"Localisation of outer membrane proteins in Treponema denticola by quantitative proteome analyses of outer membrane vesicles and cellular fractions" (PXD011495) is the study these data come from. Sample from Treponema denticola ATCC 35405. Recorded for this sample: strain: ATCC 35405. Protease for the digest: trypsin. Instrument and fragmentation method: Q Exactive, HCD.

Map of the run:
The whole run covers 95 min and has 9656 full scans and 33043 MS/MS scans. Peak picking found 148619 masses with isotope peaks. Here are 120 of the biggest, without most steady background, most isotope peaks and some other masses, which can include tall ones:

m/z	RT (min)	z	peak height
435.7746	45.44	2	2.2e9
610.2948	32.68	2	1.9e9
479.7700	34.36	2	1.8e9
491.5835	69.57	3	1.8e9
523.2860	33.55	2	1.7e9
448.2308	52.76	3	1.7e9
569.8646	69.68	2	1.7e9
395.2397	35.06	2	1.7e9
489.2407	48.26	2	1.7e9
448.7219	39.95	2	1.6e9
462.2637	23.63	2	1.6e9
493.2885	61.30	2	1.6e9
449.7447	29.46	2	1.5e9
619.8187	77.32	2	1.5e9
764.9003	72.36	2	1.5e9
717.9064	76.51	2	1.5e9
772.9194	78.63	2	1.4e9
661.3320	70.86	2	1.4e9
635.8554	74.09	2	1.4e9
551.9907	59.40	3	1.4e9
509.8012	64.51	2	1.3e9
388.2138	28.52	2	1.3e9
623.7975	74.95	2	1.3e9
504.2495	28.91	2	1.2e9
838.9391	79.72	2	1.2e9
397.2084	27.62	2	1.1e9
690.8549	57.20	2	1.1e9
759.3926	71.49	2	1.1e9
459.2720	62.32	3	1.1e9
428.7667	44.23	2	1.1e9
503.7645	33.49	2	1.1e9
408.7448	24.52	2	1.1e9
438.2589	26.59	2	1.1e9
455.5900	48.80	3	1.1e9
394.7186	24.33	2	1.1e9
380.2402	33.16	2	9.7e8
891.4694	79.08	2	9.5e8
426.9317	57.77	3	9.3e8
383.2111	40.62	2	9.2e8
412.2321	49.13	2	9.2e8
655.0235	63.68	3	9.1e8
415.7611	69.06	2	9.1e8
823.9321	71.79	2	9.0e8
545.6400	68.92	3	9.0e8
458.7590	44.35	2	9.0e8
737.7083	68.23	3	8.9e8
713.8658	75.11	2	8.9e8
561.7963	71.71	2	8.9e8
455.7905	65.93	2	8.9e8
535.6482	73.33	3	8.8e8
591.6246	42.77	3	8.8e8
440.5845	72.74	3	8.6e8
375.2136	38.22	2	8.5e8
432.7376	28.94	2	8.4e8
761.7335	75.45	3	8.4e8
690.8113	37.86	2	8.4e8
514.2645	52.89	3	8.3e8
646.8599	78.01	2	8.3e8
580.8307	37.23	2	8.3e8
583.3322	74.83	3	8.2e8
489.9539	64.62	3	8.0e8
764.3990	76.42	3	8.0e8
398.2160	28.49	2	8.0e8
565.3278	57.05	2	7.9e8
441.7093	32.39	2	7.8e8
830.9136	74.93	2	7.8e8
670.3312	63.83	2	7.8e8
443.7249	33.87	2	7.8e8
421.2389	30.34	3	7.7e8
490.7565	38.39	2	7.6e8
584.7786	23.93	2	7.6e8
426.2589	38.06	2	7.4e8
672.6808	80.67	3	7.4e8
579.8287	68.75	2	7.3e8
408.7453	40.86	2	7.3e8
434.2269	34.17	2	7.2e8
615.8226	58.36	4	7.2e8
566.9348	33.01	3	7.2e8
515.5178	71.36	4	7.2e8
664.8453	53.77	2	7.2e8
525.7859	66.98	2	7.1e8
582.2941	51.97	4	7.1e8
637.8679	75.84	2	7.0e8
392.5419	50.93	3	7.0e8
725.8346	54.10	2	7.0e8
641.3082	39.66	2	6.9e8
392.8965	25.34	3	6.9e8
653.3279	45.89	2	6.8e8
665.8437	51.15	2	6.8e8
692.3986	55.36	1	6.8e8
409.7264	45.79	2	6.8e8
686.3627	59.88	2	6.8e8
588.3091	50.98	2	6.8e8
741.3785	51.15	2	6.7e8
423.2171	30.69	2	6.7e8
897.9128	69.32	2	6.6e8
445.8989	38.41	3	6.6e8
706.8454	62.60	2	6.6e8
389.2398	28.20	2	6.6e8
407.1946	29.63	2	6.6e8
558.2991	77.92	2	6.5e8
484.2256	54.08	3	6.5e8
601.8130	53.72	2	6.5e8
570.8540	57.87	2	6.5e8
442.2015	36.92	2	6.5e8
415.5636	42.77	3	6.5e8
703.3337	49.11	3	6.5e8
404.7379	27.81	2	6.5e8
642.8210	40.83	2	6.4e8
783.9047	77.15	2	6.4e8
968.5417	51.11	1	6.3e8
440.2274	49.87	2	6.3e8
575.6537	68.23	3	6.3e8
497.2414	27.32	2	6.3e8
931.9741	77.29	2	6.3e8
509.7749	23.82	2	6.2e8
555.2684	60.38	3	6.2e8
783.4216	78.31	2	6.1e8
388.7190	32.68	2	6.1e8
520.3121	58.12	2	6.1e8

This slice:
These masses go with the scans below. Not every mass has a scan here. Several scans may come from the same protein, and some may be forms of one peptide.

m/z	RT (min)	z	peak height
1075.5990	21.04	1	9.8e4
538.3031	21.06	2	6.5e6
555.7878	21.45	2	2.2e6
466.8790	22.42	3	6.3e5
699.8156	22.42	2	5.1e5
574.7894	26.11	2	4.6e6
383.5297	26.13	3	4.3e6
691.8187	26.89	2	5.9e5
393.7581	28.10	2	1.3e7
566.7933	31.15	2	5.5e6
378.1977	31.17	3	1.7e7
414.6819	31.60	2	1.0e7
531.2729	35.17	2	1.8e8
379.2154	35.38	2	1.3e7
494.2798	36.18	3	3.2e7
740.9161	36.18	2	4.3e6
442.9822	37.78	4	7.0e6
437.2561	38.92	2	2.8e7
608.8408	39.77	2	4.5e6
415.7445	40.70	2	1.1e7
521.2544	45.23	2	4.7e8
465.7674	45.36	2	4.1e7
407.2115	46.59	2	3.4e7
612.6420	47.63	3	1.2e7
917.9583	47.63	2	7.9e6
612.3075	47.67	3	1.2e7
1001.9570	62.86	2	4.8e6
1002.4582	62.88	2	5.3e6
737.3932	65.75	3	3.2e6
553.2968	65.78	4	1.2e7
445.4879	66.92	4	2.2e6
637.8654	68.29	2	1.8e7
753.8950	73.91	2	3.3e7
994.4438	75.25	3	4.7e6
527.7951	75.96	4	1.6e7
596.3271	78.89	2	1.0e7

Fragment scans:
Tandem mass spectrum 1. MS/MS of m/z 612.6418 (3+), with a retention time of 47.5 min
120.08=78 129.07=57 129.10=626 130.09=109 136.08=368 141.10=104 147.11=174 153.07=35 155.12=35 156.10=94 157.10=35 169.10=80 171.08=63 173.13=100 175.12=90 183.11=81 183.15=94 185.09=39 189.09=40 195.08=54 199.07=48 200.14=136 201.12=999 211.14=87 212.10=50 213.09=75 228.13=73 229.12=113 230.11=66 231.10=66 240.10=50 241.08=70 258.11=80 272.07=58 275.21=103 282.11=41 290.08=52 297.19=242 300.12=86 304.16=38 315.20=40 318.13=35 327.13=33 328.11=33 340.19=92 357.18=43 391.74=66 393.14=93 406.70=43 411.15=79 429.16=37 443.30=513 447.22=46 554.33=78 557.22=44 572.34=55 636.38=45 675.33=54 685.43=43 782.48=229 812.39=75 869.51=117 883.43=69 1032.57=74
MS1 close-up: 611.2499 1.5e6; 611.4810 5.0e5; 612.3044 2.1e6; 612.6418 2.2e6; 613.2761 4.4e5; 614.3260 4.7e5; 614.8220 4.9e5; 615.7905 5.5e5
Labelled peaks: y1 = 147.11, y2 = 275.21, y4 = 443.30, y5 = 572.34, y6 = 685.43, y7 = 782.48, y7^2 = 391.74, y8 = 869.51, y9 = 1032.57, b2 = 229.12, b3 = 357.18, y1-18 = 129.10, y1-17 = 130.09, y5-18 = 554.33, a2 = 201.12, int PA-28 = 141.10, int SP-28 = 157.10, int PA = 169.10, int ST-18 = 171.08, int PL-28 = 183.15, int SP = 185.09, int ST = 189.09, int AK = 200.14, int PL = 211.14, int TE-18 = 213.09, int QE-28 = 230.11, int TE = 231.10, int QE-18 = 240.10, int QE = 258.11, int PAK = 297.19, int EST-18 = 300.12, int EST = 318.13, int PLE = 340.19, immonium Y = 136.08
Best candidate: DIQESTEYSPLEPAKK with an M+1 precursor (99%)
Source protein: Phosphohexose mutase family protein (TDE_1998, Q73L67)

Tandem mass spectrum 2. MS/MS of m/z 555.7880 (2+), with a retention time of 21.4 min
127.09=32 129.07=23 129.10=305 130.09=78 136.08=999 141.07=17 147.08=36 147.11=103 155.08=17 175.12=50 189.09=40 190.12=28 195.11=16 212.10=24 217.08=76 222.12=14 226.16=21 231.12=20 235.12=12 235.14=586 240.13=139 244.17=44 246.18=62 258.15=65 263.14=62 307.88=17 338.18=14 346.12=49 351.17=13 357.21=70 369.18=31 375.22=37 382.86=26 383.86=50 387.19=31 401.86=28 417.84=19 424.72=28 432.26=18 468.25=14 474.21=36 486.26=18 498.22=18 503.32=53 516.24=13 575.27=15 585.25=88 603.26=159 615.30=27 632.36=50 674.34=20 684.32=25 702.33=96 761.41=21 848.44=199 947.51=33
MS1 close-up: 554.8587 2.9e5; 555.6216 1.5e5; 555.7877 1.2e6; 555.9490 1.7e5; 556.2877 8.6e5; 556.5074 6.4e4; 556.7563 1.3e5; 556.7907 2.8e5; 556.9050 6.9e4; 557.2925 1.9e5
Labelled peaks: y1 = 147.11, y2 = 246.18, y3 = 375.22, y4 = 503.32, y5 = 632.36, y6 = 761.41, y7 = 848.44, y7^2 = 424.72, y8 = 947.51, b2 = 263.14, y1-18 = 129.10, y1-17 = 130.09, y3-18 = 357.21, a2 = 235.14, int SE-28 = 189.09, int SE = 217.08, int EK-18 = 240.13, int EK = 258.15, int SEE = 346.12, int EEK-18 = 369.18, int EEK = 387.19, int EKEV = 486.26, immonium Y = 136.08
Best candidate: YVSEEKEVK (99%)
Source protein: Phosphohexose mutase family protein (TDE_1998, Q73L67)

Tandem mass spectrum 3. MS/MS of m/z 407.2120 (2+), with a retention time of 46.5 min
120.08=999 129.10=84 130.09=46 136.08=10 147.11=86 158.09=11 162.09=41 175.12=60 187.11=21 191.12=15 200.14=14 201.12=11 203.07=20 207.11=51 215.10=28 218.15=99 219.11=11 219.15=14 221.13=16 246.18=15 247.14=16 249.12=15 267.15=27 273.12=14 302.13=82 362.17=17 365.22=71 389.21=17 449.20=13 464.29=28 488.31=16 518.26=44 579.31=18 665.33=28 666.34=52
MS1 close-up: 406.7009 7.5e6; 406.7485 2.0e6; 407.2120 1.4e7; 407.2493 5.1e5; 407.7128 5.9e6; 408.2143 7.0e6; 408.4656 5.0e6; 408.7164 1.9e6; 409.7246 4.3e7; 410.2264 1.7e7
Labelled peaks: y1 = 147.11, y2 = 218.15, y3 = 365.22, y4 = 464.29, y5 = 579.31, y6 = 666.34, b4 = 449.20, y1-18 = 129.10, y1-17 = 130.09, y2-18 = 200.14, y2-17 = 201.12, a2 = 207.11, int DV-28 = 187.11, int FA-28 = 191.12, int SD = 203.07, int DV = 215.10, int FA = 219.11, int VF-28 = 219.15, int VF = 247.14, int SDV = 302.13, int DVF = 362.17, immonium F = 120.08
Best candidate: FSDVFAK (99%)
Source protein: Phosphohexose mutase family protein (TDE_1998, Q73L67)

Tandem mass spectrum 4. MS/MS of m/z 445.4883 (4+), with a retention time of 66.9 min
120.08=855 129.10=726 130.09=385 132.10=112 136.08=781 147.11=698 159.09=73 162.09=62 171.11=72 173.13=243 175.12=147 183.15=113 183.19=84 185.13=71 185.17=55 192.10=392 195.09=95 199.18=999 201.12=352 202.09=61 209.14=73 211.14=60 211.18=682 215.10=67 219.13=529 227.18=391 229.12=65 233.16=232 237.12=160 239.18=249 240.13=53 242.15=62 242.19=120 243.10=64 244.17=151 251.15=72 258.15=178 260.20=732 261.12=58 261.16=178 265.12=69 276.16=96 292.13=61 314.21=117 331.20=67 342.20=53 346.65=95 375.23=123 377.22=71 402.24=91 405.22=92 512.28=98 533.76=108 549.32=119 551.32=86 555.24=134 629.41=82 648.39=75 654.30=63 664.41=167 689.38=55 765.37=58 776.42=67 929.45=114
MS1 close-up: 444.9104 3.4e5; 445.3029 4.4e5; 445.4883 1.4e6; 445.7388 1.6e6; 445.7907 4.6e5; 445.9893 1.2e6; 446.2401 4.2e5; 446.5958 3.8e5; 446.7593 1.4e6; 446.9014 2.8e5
Labelled peaks: y1 = 147.11, y2 = 276.16, y3 = 375.23, y4 = 512.28, y9 = 929.45, y10^2 = 533.76, b2 = 239.18, b3 = 402.24, y1-18 = 129.10, y1-17 = 130.09, y2-18 = 258.15, a2 = 211.18, immonium Y = 136.08
Best candidate: (+26.02)-IVYTPLHGTGAMHVEK (85%)
Source protein: Phosphohexose mutase family protein (TDE_1998, Q73L67)

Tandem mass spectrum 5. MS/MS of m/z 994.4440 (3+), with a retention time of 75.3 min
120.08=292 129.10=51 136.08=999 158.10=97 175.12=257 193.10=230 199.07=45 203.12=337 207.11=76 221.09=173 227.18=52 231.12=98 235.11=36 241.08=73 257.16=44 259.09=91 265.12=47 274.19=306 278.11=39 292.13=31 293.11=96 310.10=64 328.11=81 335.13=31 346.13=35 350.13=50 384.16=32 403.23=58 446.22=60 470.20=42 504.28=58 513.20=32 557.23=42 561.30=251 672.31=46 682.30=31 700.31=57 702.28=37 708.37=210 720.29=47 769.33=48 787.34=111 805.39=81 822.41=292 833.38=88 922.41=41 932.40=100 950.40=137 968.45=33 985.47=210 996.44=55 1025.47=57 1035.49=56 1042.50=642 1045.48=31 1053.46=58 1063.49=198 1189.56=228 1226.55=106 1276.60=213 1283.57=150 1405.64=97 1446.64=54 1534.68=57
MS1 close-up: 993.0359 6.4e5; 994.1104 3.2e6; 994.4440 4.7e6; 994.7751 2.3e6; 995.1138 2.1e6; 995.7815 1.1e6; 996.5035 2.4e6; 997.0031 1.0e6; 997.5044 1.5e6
Labelled peaks: y1 = 175.12, y2 = 274.19, y3 = 403.23, y4 = 504.28, y5 = 561.30, y6 = 708.37, y7 = 822.41, y8 = 985.47, y9 = 1042.50, y10 = 1189.56, y11 = 1276.60, y12 = 1405.64, y13 = 1534.68, b2 = 231.12, b7 = 700.31, b8 = 787.34, b9 = 950.40, b10 = 1063.49, b11 = 1226.55, b12 = 1283.57, b13 = 1446.64, y2-17 = 257.16, y7-17 = 805.39, y8-17 = 968.45, y9-17 = 1025.47, b7-18 = 682.30, b8-18 = 769.33, b9-18 = 932.40, b10-18 = 1045.48, a2 = 203.12, a7 = 672.31, a9 = 922.41, a10 = 1035.49, int YG-28 = 193.10, int SF-28 = 207.11, int YG = 221.09, int SF = 235.11, int EE-18 = 241.08, int EE = 259.09, int YE-28 = 265.12, int YN = 278.11, int SFG = 292.13, int YE = 293.11, int EES-18 = 328.11, int GYN = 335.13, int EES = 346.13, int GYE = 350.13, int YGY = 384.16, int YGYE = 513.20, immonium F = 120.08, immonium Y = 136.08
Best candidate: MVSTGSHSYLYGYEESFGYNFGTEVR with an M+1 precursor (99%)
Source protein: Phosphohexose mutase family protein (TDE_1998, Q73L67)

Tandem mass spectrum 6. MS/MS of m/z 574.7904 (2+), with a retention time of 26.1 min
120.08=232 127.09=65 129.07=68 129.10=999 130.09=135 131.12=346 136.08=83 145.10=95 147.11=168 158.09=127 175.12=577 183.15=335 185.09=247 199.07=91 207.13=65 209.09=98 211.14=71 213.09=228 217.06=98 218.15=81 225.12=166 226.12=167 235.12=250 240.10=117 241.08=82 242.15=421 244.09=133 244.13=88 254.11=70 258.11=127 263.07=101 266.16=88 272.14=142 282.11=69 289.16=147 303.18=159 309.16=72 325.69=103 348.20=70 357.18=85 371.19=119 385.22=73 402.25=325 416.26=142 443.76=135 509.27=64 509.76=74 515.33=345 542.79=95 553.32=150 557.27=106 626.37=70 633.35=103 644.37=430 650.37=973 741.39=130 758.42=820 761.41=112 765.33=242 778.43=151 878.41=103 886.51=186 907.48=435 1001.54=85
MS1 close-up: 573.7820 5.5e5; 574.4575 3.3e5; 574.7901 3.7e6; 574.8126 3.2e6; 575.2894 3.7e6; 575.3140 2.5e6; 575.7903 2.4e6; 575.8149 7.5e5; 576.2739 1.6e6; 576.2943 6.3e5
Labelled peaks: y1 = 175.12, y2 = 289.16, y3 = 402.25, y4 = 515.33, y5 = 644.37, y6 = 758.42, y7 = 886.51, y7^2 = 443.76, y8 = 1001.54, b2 = 263.07, y1-17 = 158.09, y2-17 = 272.14, y3-17 = 385.22, y5-18 = 626.37, y6-17 = 741.39, b2-64 = 199.07, p-64^2 = 542.79, int NEI = 357.18
Best candidate: M(+15.99)DKNEILNR (99%)
Source protein: Phosphohexose mutase family protein (TDE_1998, Q73L67)

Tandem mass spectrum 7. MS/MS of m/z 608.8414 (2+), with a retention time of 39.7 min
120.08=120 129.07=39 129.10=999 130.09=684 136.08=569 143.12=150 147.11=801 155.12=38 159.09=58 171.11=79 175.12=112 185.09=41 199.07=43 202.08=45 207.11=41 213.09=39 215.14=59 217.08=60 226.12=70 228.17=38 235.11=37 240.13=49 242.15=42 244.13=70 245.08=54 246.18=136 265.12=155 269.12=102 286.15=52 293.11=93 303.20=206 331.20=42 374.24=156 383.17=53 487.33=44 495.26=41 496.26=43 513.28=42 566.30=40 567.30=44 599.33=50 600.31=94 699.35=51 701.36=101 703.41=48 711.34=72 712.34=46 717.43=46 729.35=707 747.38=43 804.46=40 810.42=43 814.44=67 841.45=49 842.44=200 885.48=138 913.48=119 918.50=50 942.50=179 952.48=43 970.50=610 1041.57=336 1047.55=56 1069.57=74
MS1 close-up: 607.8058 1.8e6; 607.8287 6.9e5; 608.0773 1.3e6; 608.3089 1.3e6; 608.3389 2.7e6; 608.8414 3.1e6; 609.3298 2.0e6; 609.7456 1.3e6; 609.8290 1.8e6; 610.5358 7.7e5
Labelled peaks: y1 = 147.11, y2 = 246.18, y3 = 303.20, y4 = 374.24, y5 = 487.33, y7 = 703.41, b2 = 286.15, b4 = 513.28, b5 = 600.31, b6 = 729.35, b7 = 842.44, b8 = 913.48, b9 = 970.50, b10 = 1069.57, y1-18 = 129.10, y1-17 = 130.09, y2-18 = 228.17, b2-17 = 269.12, b3-17 = 383.17, b4-17 = 496.26, b6-18 = 711.34, b6-17 = 712.34, b9-18 = 952.48, a6 = 701.36, a7 = 814.44, a8 = 885.48, a9 = 942.50, a10 = 1041.57, p-18^2 = 599.33, int AG = 129.07, int SE-18 = 199.07, int SE = 217.08, int IAG = 242.15
Best candidate: ERNLSEIAGVK with an M+1 precursor (99%)
Source protein: Phosphohexose mutase family protein (TDE_1998, Q73L67)

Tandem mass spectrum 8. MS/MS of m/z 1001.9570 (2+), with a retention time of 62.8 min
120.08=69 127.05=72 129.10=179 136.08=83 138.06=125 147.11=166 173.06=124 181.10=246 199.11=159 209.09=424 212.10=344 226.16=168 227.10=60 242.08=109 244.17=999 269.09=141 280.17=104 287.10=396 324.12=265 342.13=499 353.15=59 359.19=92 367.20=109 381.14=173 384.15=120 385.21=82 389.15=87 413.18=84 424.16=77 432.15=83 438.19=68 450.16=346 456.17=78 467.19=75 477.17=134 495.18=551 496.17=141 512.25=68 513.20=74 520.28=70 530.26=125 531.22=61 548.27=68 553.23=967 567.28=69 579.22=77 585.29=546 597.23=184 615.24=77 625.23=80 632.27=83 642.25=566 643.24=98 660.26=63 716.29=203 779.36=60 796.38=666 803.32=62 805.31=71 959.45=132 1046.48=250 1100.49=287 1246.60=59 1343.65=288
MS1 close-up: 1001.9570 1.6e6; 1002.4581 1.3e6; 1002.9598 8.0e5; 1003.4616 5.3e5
Labelled peaks: y1 = 147.11, y2 = 244.17, y3 = 359.19, y5 = 585.29, y7 = 796.38, y8 = 959.45, y9 = 1046.48, y11 = 1246.60, y12 = 1343.65, b2 = 227.10, b3 = 342.13, b5 = 513.20, b6 = 660.26, y1-18 = 129.10, y2-18 = 226.16, y5-18 = 567.28, y7-17 = 779.36, b2-18 = 209.09, b3-18 = 324.12, b4-18 = 381.14, b5-18 = 495.18, b5-17 = 496.17, b6-18 = 642.25, a2 = 199.11, a6 = 632.27, int DG = 173.06, int PN = 212.10, int DGN = 287.10, int PDGN = 384.15, int PTVS = 385.21, int NPED = 456.17, int PDGNF = 531.22, int PTVSY = 548.27, int PNPED = 553.23, immonium F = 120.08, immonium Y = 136.08
Best candidate: EPDGNFPTVSYPNPEDPK (99%)
Source protein: Phosphohexose mutase family protein (TDE_1998, Q73L67)

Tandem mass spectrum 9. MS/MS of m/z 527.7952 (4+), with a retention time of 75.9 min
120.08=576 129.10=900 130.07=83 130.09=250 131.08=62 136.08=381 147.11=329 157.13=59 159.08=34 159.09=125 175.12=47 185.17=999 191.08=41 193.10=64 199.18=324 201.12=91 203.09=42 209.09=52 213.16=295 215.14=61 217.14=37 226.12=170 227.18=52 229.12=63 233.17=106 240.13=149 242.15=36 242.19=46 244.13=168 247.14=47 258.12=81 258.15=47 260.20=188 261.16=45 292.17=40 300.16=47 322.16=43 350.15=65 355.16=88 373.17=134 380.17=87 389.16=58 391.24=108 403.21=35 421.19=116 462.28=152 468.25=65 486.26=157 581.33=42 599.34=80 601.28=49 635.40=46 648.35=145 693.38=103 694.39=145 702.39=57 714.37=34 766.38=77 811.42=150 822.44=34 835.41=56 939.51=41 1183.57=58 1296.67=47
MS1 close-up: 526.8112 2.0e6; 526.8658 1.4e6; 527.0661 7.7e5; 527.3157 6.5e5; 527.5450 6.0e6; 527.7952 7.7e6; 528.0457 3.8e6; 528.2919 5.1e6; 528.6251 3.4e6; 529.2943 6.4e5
Labelled peaks: y1 = 147.11, y2 = 260.20, y3 = 391.24, y4 = 462.28, y5 = 648.35, y6 = 811.42, y7 = 939.51, y9 = 1183.57, y10 = 1296.67, b2 = 213.16, y1-18 = 129.10, y1-17 = 130.09, y2-18 = 242.19, a2 = 185.17, int DKE-18 = 355.16, int DKE = 373.17, int WAM = 389.16, int YWA = 421.19, int IDKE = 486.26, immonium Y = 136.08, immonium W = 159.09
Best candidate: LVIIDKEIDEKYWAMLK with an M+1 precursor (99%)
Source protein: Phosphohexose mutase family protein (TDE_1998, Q73L67)

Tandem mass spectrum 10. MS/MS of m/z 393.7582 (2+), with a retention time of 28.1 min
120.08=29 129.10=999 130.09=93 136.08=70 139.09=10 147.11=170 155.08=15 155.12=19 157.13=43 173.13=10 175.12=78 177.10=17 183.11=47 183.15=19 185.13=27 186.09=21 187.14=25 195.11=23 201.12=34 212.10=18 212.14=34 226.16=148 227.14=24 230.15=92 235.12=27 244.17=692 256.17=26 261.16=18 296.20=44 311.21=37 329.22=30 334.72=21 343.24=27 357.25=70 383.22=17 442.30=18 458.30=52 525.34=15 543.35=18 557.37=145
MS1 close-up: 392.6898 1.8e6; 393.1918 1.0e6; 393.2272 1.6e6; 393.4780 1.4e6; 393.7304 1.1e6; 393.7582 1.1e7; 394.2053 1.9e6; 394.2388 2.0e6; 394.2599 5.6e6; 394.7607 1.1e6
Labelled peaks: y1 = 147.11, y2 = 244.17, y3 = 357.25, y4 = 458.30, y5 = 557.37, y6^2 = 343.24, b2 = 230.15, b3 = 329.22, b5 = 543.35, y1-18 = 129.10, y1-17 = 130.09, y2-18 = 226.16, y2-17 = 227.14, y6-17^2 = 334.72, b2-18 = 212.14, b3-18 = 311.21, b5-18 = 525.34, int VT-28 = 173.13, int VT-18 = 183.11, int VT = 201.12, int KVTL = 442.30
Best candidate: TKVTLPK (99%)
Source protein: Phosphohexose mutase family protein (TDE_1998, Q73L67)

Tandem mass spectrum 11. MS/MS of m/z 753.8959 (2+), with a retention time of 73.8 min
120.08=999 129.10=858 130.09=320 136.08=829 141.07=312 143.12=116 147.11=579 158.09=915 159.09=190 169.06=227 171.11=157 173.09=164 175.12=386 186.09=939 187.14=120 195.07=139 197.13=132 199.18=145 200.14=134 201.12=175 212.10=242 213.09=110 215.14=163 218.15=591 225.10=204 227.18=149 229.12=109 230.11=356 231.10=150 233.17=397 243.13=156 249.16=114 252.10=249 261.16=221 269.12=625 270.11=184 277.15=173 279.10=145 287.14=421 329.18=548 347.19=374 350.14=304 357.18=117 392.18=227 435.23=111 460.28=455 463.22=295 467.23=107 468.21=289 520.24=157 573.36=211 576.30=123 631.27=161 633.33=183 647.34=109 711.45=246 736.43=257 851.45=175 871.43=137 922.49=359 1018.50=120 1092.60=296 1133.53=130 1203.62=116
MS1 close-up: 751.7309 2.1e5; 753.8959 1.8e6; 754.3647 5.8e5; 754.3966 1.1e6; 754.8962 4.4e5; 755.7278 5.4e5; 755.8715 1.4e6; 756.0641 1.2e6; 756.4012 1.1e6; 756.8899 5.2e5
Labelled peaks: y1 = 147.11, y2 = 218.15, y3 = 347.19, y4 = 460.28, y5 = 573.36, y6 = 736.43, y7 = 851.45, y8 = 922.49, y10 = 1092.60, b2 = 186.09, b3 = 287.14, y1-18 = 129.10, y1-17 = 130.09, y2-18 = 200.14, y2-17 = 201.12, y3-18 = 329.18, y11-17 = 1203.62, b2-17 = 169.06, b3-18 = 269.12, b3-17 = 270.11, a2 = 158.09, int GL-28 = 143.12, int GL = 171.11, int AT = 173.09, int LI-28 = 199.18, int TQ-18 = 212.10, int IE-28 = 215.14, int LI = 227.18, int TQ = 230.11, int IE = 243.13, int YL-28 = 249.16, int YL = 277.15, int DY = 279.10, int ADY = 350.14, int GLAD = 357.18, int DYL = 392.18, int LADY = 463.22, immonium Y = 136.08
Best candidate: NATQGLADYLIEAK (99%)
Source protein: Phosphohexose mutase family protein (TDE_1998, Q73L67)

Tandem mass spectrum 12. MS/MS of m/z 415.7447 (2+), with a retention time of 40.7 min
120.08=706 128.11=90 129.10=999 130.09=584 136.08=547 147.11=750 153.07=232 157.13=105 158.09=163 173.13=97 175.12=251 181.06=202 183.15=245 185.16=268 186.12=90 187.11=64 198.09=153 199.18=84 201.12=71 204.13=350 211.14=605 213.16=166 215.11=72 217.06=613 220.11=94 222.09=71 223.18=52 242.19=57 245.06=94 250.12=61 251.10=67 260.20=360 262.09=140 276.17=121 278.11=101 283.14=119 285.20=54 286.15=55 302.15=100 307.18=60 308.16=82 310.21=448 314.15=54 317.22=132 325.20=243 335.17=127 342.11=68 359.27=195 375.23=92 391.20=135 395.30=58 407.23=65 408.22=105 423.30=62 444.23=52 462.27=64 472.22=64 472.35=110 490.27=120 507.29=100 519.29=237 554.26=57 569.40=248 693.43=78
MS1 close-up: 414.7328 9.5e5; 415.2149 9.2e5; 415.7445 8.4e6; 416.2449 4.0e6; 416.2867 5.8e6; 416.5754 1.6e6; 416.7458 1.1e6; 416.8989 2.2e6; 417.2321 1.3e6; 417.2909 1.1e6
Labelled peaks: y1 = 147.11, y2 = 260.20, y3 = 359.27, y4 = 472.35, y5 = 569.40, y5^2 = 285.20, b2 = 262.09, b4 = 472.22, y1-18 = 129.10, y1-17 = 130.09, y2-18 = 242.19, b2-64 = 198.09, b2-17 = 245.06, b3-17 = 342.11, b4-64 = 408.22, b5-64 = 507.29, b5-17 = 554.26, a4 = 444.23, p-17^2 = 407.23, int PLV = 310.21, int PLVI = 423.30
Best candidate: M(+15.99)NPLVIK (99%)
Source protein: Phosphohexose mutase family protein (TDE_1998, Q73L67)

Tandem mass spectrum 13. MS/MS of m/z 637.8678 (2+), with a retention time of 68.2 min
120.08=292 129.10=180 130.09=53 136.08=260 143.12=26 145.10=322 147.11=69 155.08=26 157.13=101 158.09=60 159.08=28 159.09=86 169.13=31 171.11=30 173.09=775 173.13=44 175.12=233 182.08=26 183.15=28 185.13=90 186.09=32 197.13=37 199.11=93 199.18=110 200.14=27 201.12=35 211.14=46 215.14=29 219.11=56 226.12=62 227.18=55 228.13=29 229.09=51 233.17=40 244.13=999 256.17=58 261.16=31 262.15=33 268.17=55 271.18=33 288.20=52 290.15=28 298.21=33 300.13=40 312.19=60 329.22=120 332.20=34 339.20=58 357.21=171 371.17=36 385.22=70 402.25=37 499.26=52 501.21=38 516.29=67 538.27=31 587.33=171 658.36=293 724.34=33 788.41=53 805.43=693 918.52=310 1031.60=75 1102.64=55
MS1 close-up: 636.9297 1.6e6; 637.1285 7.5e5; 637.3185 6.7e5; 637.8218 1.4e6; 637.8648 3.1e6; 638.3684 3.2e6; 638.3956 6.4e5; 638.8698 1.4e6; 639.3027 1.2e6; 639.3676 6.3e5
Labelled peaks: y1 = 175.12, y2 = 288.20, y3 = 402.25, y4 = 516.29, y5 = 587.33, y6 = 658.36, y7 = 805.43, y8 = 918.52, y9 = 1031.60, y10 = 1102.64, b2 = 173.09, b3 = 244.13, b4 = 357.21, y1-17 = 158.09, y2-17 = 271.18, y3-17 = 385.22, y4-17 = 499.26, y7-17 = 788.41, b2-18 = 155.08, b3-18 = 226.12, b4-18 = 339.20, a2 = 145.10, a4 = 329.22, int AL-28 = 157.13, int AL = 185.13, int AN = 186.09, int LI-28 = 199.18, int NI-28 = 200.14, int FA = 219.11, int LI = 227.18, int NI = 228.13, int NN = 229.09, int IF-28 = 233.17, int AAL = 256.17, int IF = 261.16, int FAA = 290.15, int ALI = 298.21, int ANN = 300.13, int IFA = 332.20, int AANN = 371.17, immonium F = 120.08
Best candidate: TAALIFAANNIR (99%)
Source protein: Phosphohexose mutase family protein (TDE_1998, Q73L67)

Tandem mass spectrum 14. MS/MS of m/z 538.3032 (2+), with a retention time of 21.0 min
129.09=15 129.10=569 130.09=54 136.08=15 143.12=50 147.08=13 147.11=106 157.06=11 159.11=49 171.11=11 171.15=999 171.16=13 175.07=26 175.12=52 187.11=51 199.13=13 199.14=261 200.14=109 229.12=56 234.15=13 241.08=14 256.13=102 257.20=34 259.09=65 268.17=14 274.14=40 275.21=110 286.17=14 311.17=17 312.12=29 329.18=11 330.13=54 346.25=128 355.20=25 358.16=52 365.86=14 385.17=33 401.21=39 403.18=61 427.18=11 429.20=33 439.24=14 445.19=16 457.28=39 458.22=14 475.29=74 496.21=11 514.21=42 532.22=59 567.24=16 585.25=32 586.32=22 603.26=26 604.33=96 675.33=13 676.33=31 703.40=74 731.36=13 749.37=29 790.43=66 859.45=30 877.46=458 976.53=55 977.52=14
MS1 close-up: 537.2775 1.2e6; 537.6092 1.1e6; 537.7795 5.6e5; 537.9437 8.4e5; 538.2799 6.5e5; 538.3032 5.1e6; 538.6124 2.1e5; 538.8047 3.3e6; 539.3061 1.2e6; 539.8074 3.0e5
Labelled peaks: y1 = 147.11, y2 = 275.21, y3 = 346.25, y4 = 475.29, y5 = 604.33, y6 = 703.40, y7 = 790.43, y8 = 877.46, y8^2 = 439.24, y9 = 976.53, b2 = 199.14, b3 = 286.17, y1-18 = 129.10, y1-17 = 130.09, y2-18 = 257.20, y4-18 = 457.28, y5-18 = 586.32, y8-18 = 859.45, b3-18 = 268.17, b4-18 = 355.20, a2 = 171.15, int SS-28 = 147.08, int SS-18 = 157.06, int VS-28 = 159.11, int SS = 175.07, int VS = 187.11, int AK = 200.14, int VE = 229.12, int EE-18 = 241.08, int VSS-18 = 256.13, int EE = 259.09, int VSS = 274.14, int EAK-18 = 311.17, int EEA-18 = 312.12, int EAK = 329.18, int EEA = 330.13, int VEE = 358.16, int SSVE = 403.18, int VEEA = 429.20, int SVEE = 445.19
Best candidate: VVSSVEEAKK (99%)
Source protein: Phosphohexose mutase family protein (TDE_1998, Q73L67)

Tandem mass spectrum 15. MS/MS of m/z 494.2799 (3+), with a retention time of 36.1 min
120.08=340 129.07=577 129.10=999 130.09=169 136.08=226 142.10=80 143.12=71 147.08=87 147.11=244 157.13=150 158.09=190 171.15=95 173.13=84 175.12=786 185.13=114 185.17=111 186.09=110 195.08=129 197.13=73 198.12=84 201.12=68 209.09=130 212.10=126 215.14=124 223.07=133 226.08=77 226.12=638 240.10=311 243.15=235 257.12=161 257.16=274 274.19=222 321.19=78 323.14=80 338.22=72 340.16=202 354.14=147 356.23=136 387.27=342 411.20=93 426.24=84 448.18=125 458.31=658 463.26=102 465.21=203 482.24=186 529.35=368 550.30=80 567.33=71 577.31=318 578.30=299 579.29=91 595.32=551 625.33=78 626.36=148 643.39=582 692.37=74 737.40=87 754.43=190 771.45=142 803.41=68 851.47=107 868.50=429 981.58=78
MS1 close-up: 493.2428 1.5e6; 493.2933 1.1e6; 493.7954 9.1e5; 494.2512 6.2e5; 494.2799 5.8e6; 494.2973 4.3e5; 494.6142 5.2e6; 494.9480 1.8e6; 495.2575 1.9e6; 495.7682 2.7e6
Labelled peaks: y1 = 175.12, y2 = 274.19, y3 = 387.27, y4 = 458.31, y5 = 529.35, y6 = 643.39, y7 = 771.45, y8 = 868.50, y9 = 981.58, y1-17 = 158.09, y2-17 = 257.16, y6-17 = 626.36, y7-17 = 754.43, y8-17 = 851.47, y8-17^2 = 426.24, b2-18 = 240.10, b3-18 = 354.14, b4-18 = 482.24, b5-18 = 595.32, b6-18 = 692.37, int AI-28 = 157.13, int AI = 185.13, int NA = 186.09, int PQ-28 = 198.12, int PQ = 226.12, int NK = 243.15, int NAA = 257.12, int PQN = 340.16, int NKL = 356.23, int PQNA = 411.20
Best candidate: EQNKLPQNAAIVR (99%)
Source protein: Phosphohexose mutase family protein (TDE_1998, Q73L67)

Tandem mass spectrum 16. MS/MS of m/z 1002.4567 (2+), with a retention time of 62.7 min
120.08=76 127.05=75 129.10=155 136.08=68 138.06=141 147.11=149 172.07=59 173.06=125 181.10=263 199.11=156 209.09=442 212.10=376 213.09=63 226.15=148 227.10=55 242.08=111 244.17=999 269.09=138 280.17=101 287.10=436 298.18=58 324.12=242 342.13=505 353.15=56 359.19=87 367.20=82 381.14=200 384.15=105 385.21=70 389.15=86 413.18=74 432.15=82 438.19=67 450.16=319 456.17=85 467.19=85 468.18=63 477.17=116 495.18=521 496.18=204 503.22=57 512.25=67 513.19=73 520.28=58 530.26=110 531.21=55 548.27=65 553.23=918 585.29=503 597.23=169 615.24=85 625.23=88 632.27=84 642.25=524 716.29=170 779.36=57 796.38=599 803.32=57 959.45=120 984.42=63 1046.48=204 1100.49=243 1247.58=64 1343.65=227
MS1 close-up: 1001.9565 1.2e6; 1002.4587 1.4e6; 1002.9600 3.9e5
Labelled peaks: y1 = 147.11, y2 = 244.17, y3 = 359.19, y5 = 585.29, y7 = 796.38, y8 = 959.45, y9 = 1046.48, y12 = 1343.65, b2 = 227.10, b3 = 342.13, b5 = 513.19, y1-18 = 129.10, y2-18 = 226.15, y7-17 = 779.36, b2-18 = 209.09, b3-18 = 324.12, b4-18 = 381.14, b5-18 = 495.18, b6-18 = 642.25, a2 = 199.11, int GN = 172.07, int DG = 173.06, int PN = 212.10, int PD = 213.09, int PTV-18 = 280.17, int DGN = 287.10, int PTV = 298.18, int PDGN = 384.15, int PTVS = 385.21, int NPED = 456.17, int PTVSY = 548.27, int PNPED = 553.23, immonium F = 120.08, immonium Y = 136.08
Best candidate: EPDGNFPTVSYPNPEDPK with an M+1 precursor (99%)
Source protein: Phosphohexose mutase family protein (TDE_1998, Q73L67)

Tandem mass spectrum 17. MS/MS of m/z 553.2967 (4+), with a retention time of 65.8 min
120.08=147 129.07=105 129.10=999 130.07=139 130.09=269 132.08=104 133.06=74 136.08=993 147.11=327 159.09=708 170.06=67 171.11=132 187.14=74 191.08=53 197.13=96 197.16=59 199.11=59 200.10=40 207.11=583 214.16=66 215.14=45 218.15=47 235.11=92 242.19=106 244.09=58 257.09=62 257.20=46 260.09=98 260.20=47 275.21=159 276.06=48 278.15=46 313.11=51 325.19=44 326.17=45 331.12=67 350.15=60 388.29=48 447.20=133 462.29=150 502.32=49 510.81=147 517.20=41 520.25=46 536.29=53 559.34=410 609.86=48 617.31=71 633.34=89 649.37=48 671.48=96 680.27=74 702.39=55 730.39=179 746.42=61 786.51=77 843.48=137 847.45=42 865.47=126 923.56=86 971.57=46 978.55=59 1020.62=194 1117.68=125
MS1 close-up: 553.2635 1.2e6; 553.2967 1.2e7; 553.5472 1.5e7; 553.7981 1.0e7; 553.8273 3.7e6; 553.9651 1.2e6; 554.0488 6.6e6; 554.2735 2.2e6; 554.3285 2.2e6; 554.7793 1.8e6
Labelled peaks: y1 = 147.11, y2 = 275.21, y3 = 388.29, y6 = 671.48, y7 = 786.51, y8 = 923.56, y8^2 = 462.29, y9 = 1020.62, y9^2 = 510.81, y10 = 1117.68, y10^2 = 559.34, y11^2 = 609.86, b2 = 235.11, b6 = 680.27, y1-18 = 129.10, y1-17 = 130.09, y2-18 = 257.20, a2 = 207.11, int GA = 129.07, int LG = 171.11, int IT-28 = 187.14, int IT-18 = 197.13, int TP = 199.11, int AQ = 200.10, int IT = 215.14, int IK = 242.19, int DGA = 244.09, int SDG = 260.09, int SDGA = 331.12, int PHD = 350.15, int PPHD = 447.20, int PHDLG = 520.25, int PPHDLG = 617.31, int PHDLGI = 633.34, immonium Y = 136.08, immonium W = 159.09
Best candidate: AYWSDGAQITPPHDLGIIKK (99%)
Source protein: Phosphohexose mutase family protein (TDE_1998, Q73L67)

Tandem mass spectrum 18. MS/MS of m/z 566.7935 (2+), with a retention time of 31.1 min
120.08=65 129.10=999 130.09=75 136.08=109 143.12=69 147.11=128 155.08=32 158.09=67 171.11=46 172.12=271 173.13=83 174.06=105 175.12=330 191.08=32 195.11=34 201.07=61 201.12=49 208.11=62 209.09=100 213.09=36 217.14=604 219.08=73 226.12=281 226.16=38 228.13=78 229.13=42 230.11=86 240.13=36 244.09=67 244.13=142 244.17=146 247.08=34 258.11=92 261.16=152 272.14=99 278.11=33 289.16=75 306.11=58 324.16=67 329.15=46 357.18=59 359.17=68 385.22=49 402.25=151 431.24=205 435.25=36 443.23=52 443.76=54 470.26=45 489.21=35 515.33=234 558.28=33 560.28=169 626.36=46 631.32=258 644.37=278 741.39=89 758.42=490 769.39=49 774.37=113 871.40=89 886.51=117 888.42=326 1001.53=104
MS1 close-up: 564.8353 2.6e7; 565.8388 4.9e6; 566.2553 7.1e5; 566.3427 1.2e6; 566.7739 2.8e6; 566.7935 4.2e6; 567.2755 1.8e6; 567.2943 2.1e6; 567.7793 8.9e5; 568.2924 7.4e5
Against scan 6, this peptide measures about 15.99 Da lighter. Recurring here: scan 6's y2, y3, y4, y5, y6, y7, y7^2 and y8. Moved by the same mass: that scan's b2 to 247.08.
Labelled peaks: y1 = 175.12, y2 = 289.16, y3 = 402.25, y4 = 515.33, y5 = 644.37, y6 = 758.42, y7 = 886.51, y7^2 = 443.76, y8 = 1001.53, b2 = 247.08, b4 = 489.21, y1-17 = 158.09, y2-17 = 272.14, y3-17 = 385.22, y5-18 = 626.36, y6-17 = 741.39, y7-17^2 = 435.25, a2 = 219.08, p-17^2 = 558.28, int NEI = 357.18, int NEIL = 470.26
Best candidate: MDKNEILNR (99%)
Source protein: Phosphohexose mutase family protein (TDE_1998, Q73L67)

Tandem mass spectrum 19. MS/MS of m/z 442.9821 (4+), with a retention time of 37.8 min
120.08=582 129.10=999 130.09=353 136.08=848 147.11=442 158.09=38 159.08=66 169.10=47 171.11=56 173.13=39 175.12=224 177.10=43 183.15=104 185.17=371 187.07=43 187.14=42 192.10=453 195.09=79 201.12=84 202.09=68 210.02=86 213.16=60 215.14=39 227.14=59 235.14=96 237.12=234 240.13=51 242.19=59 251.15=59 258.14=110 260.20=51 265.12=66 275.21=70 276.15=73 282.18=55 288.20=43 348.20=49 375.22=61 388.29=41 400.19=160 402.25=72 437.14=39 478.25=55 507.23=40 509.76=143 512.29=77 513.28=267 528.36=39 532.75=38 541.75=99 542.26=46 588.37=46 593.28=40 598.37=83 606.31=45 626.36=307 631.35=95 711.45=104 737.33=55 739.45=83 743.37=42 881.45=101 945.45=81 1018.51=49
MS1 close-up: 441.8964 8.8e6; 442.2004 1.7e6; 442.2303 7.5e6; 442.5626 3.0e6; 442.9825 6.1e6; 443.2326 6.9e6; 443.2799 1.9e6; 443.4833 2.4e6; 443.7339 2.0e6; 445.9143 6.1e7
Relative to scan 4, this peptide measures about 10.02 Da lighter. Shared peaks include that scan's y1, y2, y3 and y4.
Labelled peaks: y1 = 147.11, y2 = 276.15, y3 = 375.22, y4 = 512.29, y9 = 945.45, y10^2 = 541.75, b2 = 213.16, y1-18 = 129.10, y1-17 = 130.09, y2-18 = 258.14, y9-64 = 881.45, y10-64 = 1018.51, y10-64^2 = 509.76, y10-18^2 = 532.75, a2 = 185.17, int PLH = 348.20, immonium Y = 136.08
Best candidate: IVYTPLHGTGAM(+15.99)HVEK (90%)
Source protein: Phosphohexose mutase family protein (TDE_1998, Q73L67)

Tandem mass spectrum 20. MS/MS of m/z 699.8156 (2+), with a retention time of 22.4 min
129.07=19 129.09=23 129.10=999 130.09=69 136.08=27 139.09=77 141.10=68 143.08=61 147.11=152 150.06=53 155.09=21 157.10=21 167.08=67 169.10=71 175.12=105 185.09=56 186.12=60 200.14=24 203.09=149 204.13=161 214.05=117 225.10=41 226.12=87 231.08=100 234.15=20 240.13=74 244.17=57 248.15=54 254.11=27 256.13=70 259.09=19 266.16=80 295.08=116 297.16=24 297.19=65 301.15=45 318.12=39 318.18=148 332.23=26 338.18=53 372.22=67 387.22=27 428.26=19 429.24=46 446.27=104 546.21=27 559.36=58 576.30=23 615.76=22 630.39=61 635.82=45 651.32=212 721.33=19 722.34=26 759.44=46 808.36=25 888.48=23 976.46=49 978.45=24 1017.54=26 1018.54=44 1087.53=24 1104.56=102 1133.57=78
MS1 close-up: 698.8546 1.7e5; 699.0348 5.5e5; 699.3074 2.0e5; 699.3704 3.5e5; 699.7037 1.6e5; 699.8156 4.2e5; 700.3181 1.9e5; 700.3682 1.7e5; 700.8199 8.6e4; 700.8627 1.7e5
Labelled peaks: y1 = 147.11, y2 = 204.13, y3 = 318.18, y4 = 446.27, y5 = 559.36, y6 = 630.39, y7 = 759.44, y8 = 888.48, y10 = 1104.56, b2 = 295.08, y1-18 = 129.10, y1-17 = 130.09, y2-18 = 186.12, y3-17 = 301.15, y4-18 = 428.26, y4-17 = 429.24, y10-17 = 1087.53, b2-64 = 231.08
Best candidate: M(+15.99)M(+15.99)SEEEALKNGK (99%)
Source protein: Phosphohexose mutase family protein (TDE_1998, Q73L67)
Another precursor seems to contribute: HKDSLIEDEKGK (2+), giving b2 = 266.16, y3 = 332.23, y5 = 576.30, y9 = 1018.54, y10 = 1133.57

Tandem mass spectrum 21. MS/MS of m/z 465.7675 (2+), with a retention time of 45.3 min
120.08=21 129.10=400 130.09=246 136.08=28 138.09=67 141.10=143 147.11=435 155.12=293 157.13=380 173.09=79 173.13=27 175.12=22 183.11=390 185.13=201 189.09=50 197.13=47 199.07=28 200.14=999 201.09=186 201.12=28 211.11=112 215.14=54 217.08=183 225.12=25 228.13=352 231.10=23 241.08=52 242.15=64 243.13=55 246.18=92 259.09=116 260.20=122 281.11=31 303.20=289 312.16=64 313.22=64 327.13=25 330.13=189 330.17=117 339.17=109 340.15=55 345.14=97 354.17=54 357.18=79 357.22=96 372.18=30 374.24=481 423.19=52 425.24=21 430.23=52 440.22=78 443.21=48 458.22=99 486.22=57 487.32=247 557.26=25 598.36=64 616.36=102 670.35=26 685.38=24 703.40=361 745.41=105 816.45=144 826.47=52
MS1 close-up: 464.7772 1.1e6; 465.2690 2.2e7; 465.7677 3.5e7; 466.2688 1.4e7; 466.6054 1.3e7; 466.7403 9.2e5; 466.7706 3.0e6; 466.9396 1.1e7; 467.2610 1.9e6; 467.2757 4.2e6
Labelled peaks: y1 = 147.11, y2 = 246.18, y3 = 303.20, y4 = 374.24, y5 = 487.32, y6 = 616.36, y7 = 703.40, b2 = 228.13, y1-18 = 129.10, y1-17 = 130.09, y4-17 = 357.22, y6-18 = 598.36, y7-18 = 685.38, b2-17 = 211.11, a2 = 200.14, int IA-28 = 157.13, int LS-28 = 173.13, int LS-18 = 183.11, int IA = 185.13, int SE-28 = 189.09, int SE-18 = 199.07, int LS = 201.12, int EI-28 = 215.14, int SE = 217.08, int EI-18 = 225.12, int IAG = 242.15, int EI = 243.13, int LSE-18 = 312.16, int LSE = 330.17
Best candidate: NLSEIAGVK (99%)
Source protein: Phosphohexose mutase family protein (TDE_1998, Q73L67)

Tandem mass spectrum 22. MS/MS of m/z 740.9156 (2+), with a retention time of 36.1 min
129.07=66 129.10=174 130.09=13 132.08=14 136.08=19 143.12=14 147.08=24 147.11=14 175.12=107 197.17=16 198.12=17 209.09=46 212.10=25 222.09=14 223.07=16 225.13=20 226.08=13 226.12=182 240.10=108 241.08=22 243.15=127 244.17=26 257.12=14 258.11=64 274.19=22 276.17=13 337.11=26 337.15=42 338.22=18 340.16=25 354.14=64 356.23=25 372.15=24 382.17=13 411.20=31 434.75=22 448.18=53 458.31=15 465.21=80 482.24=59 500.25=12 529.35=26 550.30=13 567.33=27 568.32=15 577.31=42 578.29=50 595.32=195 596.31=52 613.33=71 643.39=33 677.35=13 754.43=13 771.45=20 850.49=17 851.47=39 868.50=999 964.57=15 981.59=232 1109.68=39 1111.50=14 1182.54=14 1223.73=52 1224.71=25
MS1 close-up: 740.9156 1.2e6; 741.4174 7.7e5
The same neutral mass as scan 15, at another charge and at about the same time. Recurring here: scan 15's y1, y2, y4, y5, y6, y7, y8 and y9.
Labelled peaks: y1 = 175.12, y2 = 274.19, y4 = 458.31, y5 = 529.35, y6 = 643.39, y7 = 771.45, y8 = 868.50, y8^2 = 434.75, y9 = 981.59, y10 = 1109.68, y11 = 1223.73, b2 = 258.11, b3 = 372.15, b4 = 500.25, b5 = 613.33, y7-17 = 754.43, y8-17 = 851.47, y9-17 = 964.57, b2-18 = 240.10, b2-17 = 241.08, b3-18 = 354.14, b4-18 = 482.24, b5-18 = 595.32, int PQ-28 = 198.12, int PQ = 226.12, int NK = 243.15, int NAA = 257.12, int PQN = 340.16, int NKL = 356.23, int PQNA = 411.20
Best candidate: EQNKLPQNAAIVR (99%)
Source protein: Phosphohexose mutase family protein (TDE_1998, Q73L67)

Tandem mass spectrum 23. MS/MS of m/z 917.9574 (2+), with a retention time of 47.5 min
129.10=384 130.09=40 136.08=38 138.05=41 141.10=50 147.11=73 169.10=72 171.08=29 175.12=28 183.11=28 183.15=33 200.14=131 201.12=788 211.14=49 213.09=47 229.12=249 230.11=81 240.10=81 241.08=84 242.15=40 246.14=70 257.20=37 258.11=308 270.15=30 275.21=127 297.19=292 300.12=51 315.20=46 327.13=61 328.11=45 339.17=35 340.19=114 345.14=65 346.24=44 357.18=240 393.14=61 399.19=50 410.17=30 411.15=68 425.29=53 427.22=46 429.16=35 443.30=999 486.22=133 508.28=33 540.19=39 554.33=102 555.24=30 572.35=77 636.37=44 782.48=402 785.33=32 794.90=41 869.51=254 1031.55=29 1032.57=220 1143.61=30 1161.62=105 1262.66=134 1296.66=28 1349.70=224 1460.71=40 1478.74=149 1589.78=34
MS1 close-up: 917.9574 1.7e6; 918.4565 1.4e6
Labelled peaks: y1 = 147.11, y2 = 275.21, y3 = 346.24, y4 = 443.30, y5 = 572.35, y7 = 782.48, y8 = 869.51, y9 = 1032.57, y10 = 1161.62, y11 = 1262.66, y12 = 1349.70, y13 = 1478.74, b2 = 229.12, b3 = 357.18, b4 = 486.22, y1-18 = 129.10, y1-17 = 130.09, y2-18 = 257.20, y4-18 = 425.29, y5-18 = 554.33, y9-17^2 = 508.28, y10-18 = 1143.61, y13-18 = 1460.71, y14-18^2 = 794.90, b3-18 = 339.17, b5-18 = 555.24, b7-18 = 785.33, a2 = 201.12, int PA-28 = 141.10, int PA = 169.10, int PL-28 = 183.15, int AK = 200.14, int PL = 211.14, int QE-28 = 230.11, int QE-18 = 240.10, int IQ = 242.15, int QE = 258.11, int PAK = 297.19, int QES-18 = 327.13, int PLE = 340.19, int QES = 345.14, int SPLE = 427.22, int PLEPAK = 636.37, immonium Y = 136.08
Best candidate: DIQESTEYSPLEPAKK (99%)
Source protein: Phosphohexose mutase family protein (TDE_1998, Q73L67)

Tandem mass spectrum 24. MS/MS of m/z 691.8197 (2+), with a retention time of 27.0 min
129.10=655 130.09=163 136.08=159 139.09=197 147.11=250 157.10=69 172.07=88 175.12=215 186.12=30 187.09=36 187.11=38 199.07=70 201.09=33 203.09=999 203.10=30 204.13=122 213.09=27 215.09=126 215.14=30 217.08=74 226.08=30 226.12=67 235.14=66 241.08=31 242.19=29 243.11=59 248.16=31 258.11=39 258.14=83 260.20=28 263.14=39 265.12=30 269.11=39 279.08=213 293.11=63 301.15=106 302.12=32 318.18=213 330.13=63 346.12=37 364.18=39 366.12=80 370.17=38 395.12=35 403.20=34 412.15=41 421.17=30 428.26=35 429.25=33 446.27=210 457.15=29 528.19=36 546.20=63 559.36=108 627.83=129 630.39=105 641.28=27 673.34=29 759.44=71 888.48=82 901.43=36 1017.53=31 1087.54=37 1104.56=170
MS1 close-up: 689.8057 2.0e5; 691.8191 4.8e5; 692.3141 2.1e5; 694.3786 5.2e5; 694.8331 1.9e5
Relative to scan 20, the neutral mass is about 15.99 Da lighter. Recurring here: that scan's y2, y3, y4, y5, y6, y7, y8 and y10. Moved by the same mass: that scan's b2 to 279.08.
Labelled peaks: y1 = 147.11, y2 = 204.13, y3 = 318.18, y4 = 446.27, y5 = 559.36, y6 = 630.39, y7 = 759.44, y8 = 888.48, y9 = 1017.53, y10 = 1104.56, b2 = 279.08, b3 = 366.12, y1-18 = 129.10, y1-17 = 130.09, y2-18 = 186.12, y2-17 = 187.11, y3-17 = 301.15, y4-18 = 428.26, y4-17 = 429.25, y10-17 = 1087.54, b2-64 = 215.09, b3-64 = 302.12, int EEA = 330.13, int SEE = 346.12
Best candidate: MM(+15.99)SEEEALKNGK (60%) or M(+15.99)MSEEEALKNGK (40%)
Source protein: Phosphohexose mutase family protein (TDE_1998, Q73L67)

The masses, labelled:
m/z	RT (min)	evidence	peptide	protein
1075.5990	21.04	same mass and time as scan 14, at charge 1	VVSSVEEAKK	Phosphohexose mutase family protein (Q73L67)
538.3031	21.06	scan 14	VVSSVEEAKK	Phosphohexose mutase family protein (Q73L67)
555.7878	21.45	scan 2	YVSEEKEVK	Phosphohexose mutase family protein (Q73L67)
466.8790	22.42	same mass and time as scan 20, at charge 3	M(+15.99)M(+15.99)SEEEALKNGK	Phosphohexose mutase family protein (Q73L67)
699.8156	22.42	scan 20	M(+15.99)M(+15.99)SEEEALKNGK	Phosphohexose mutase family protein (Q73L67)
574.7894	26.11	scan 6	M(+15.99)DKNEILNR	Phosphohexose mutase family protein (Q73L67)
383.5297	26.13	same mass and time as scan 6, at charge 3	M(+15.99)DKNEILNR	Phosphohexose mutase family protein (Q73L67)
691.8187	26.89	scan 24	MM(+15.99)SEEEALKNGK (site uncertain)	Phosphohexose mutase family protein (Q73L67)
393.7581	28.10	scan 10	TKVTLPK	Phosphohexose mutase family protein (Q73L67)
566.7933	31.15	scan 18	MDKNEILNR	Phosphohexose mutase family protein (Q73L67)
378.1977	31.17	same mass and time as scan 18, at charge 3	MDKNEILNR	Phosphohexose mutase family protein (Q73L67)
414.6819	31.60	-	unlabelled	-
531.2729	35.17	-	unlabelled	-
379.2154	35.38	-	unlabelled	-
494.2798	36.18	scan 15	EQNKLPQNAAIVR	Phosphohexose mutase family protein (Q73L67)
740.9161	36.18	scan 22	EQNKLPQNAAIVR	Phosphohexose mutase family protein (Q73L67)
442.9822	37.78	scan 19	IVYTPLHGTGAM(+15.99)HVEK	Phosphohexose mutase family protein (Q73L67)
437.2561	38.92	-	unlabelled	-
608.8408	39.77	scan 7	ERNLSEIAGVK with an M+1 precursor	Phosphohexose mutase family protein (Q73L67)
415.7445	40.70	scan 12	M(+15.99)NPLVIK	Phosphohexose mutase family protein (Q73L67)
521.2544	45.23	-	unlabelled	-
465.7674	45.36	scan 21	NLSEIAGVK	Phosphohexose mutase family protein (Q73L67)
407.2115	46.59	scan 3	FSDVFAK	Phosphohexose mutase family protein (Q73L67)
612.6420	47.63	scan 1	DIQESTEYSPLEPAKK with an M+1 precursor	Phosphohexose mutase family protein (Q73L67)
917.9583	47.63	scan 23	DIQESTEYSPLEPAKK	Phosphohexose mutase family protein (Q73L67)
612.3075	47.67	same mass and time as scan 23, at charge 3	DIQESTEYSPLEPAKK	Phosphohexose mutase family protein (Q73L67)
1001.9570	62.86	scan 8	EPDGNFPTVSYPNPEDPK	Phosphohexose mutase family protein (Q73L67)
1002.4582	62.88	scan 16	EPDGNFPTVSYPNPEDPK with an M+1 precursor	Phosphohexose mutase family protein (Q73L67)
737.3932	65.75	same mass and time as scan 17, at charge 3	AYWSDGAQITPPHDLGIIKK	Phosphohexose mutase family protein (Q73L67)
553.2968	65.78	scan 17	AYWSDGAQITPPHDLGIIKK	Phosphohexose mutase family protein (Q73L67)
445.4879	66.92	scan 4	(+26.02)-IVYTPLHGTGAMHVEK	Phosphohexose mutase family protein (Q73L67)
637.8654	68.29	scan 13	TAALIFAANNIR	Phosphohexose mutase family protein (Q73L67)
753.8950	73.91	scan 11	NATQGLADYLIEAK	Phosphohexose mutase family protein (Q73L67)
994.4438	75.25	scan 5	MVSTGSHSYLYGYEESFGYNFGTEVR with an M+1 precursor	Phosphohexose mutase family protein (Q73L67)
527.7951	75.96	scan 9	LVIIDKEIDEKYWAMLK with an M+1 precursor	Phosphohexose mutase family protein (Q73L67)
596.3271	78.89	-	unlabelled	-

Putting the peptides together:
- Scans 1, 2, 3, 4, 5, 6, 7, 8, 9, 10, 11, 12, 13, 14, 15, 16, 17, 18, 19, 20, 21, 22, 23 and 24: 18 peptides of Phosphohexose mutase family protein (TDE_1998, Q73L67). These scans cover residues 1-9, 13-21, 64-84, 104-122, 164-183, 192-220, 238-253, 270-287, 347-359, 395-420, 486-496, 502-524 and 559-568 of its 587 residues.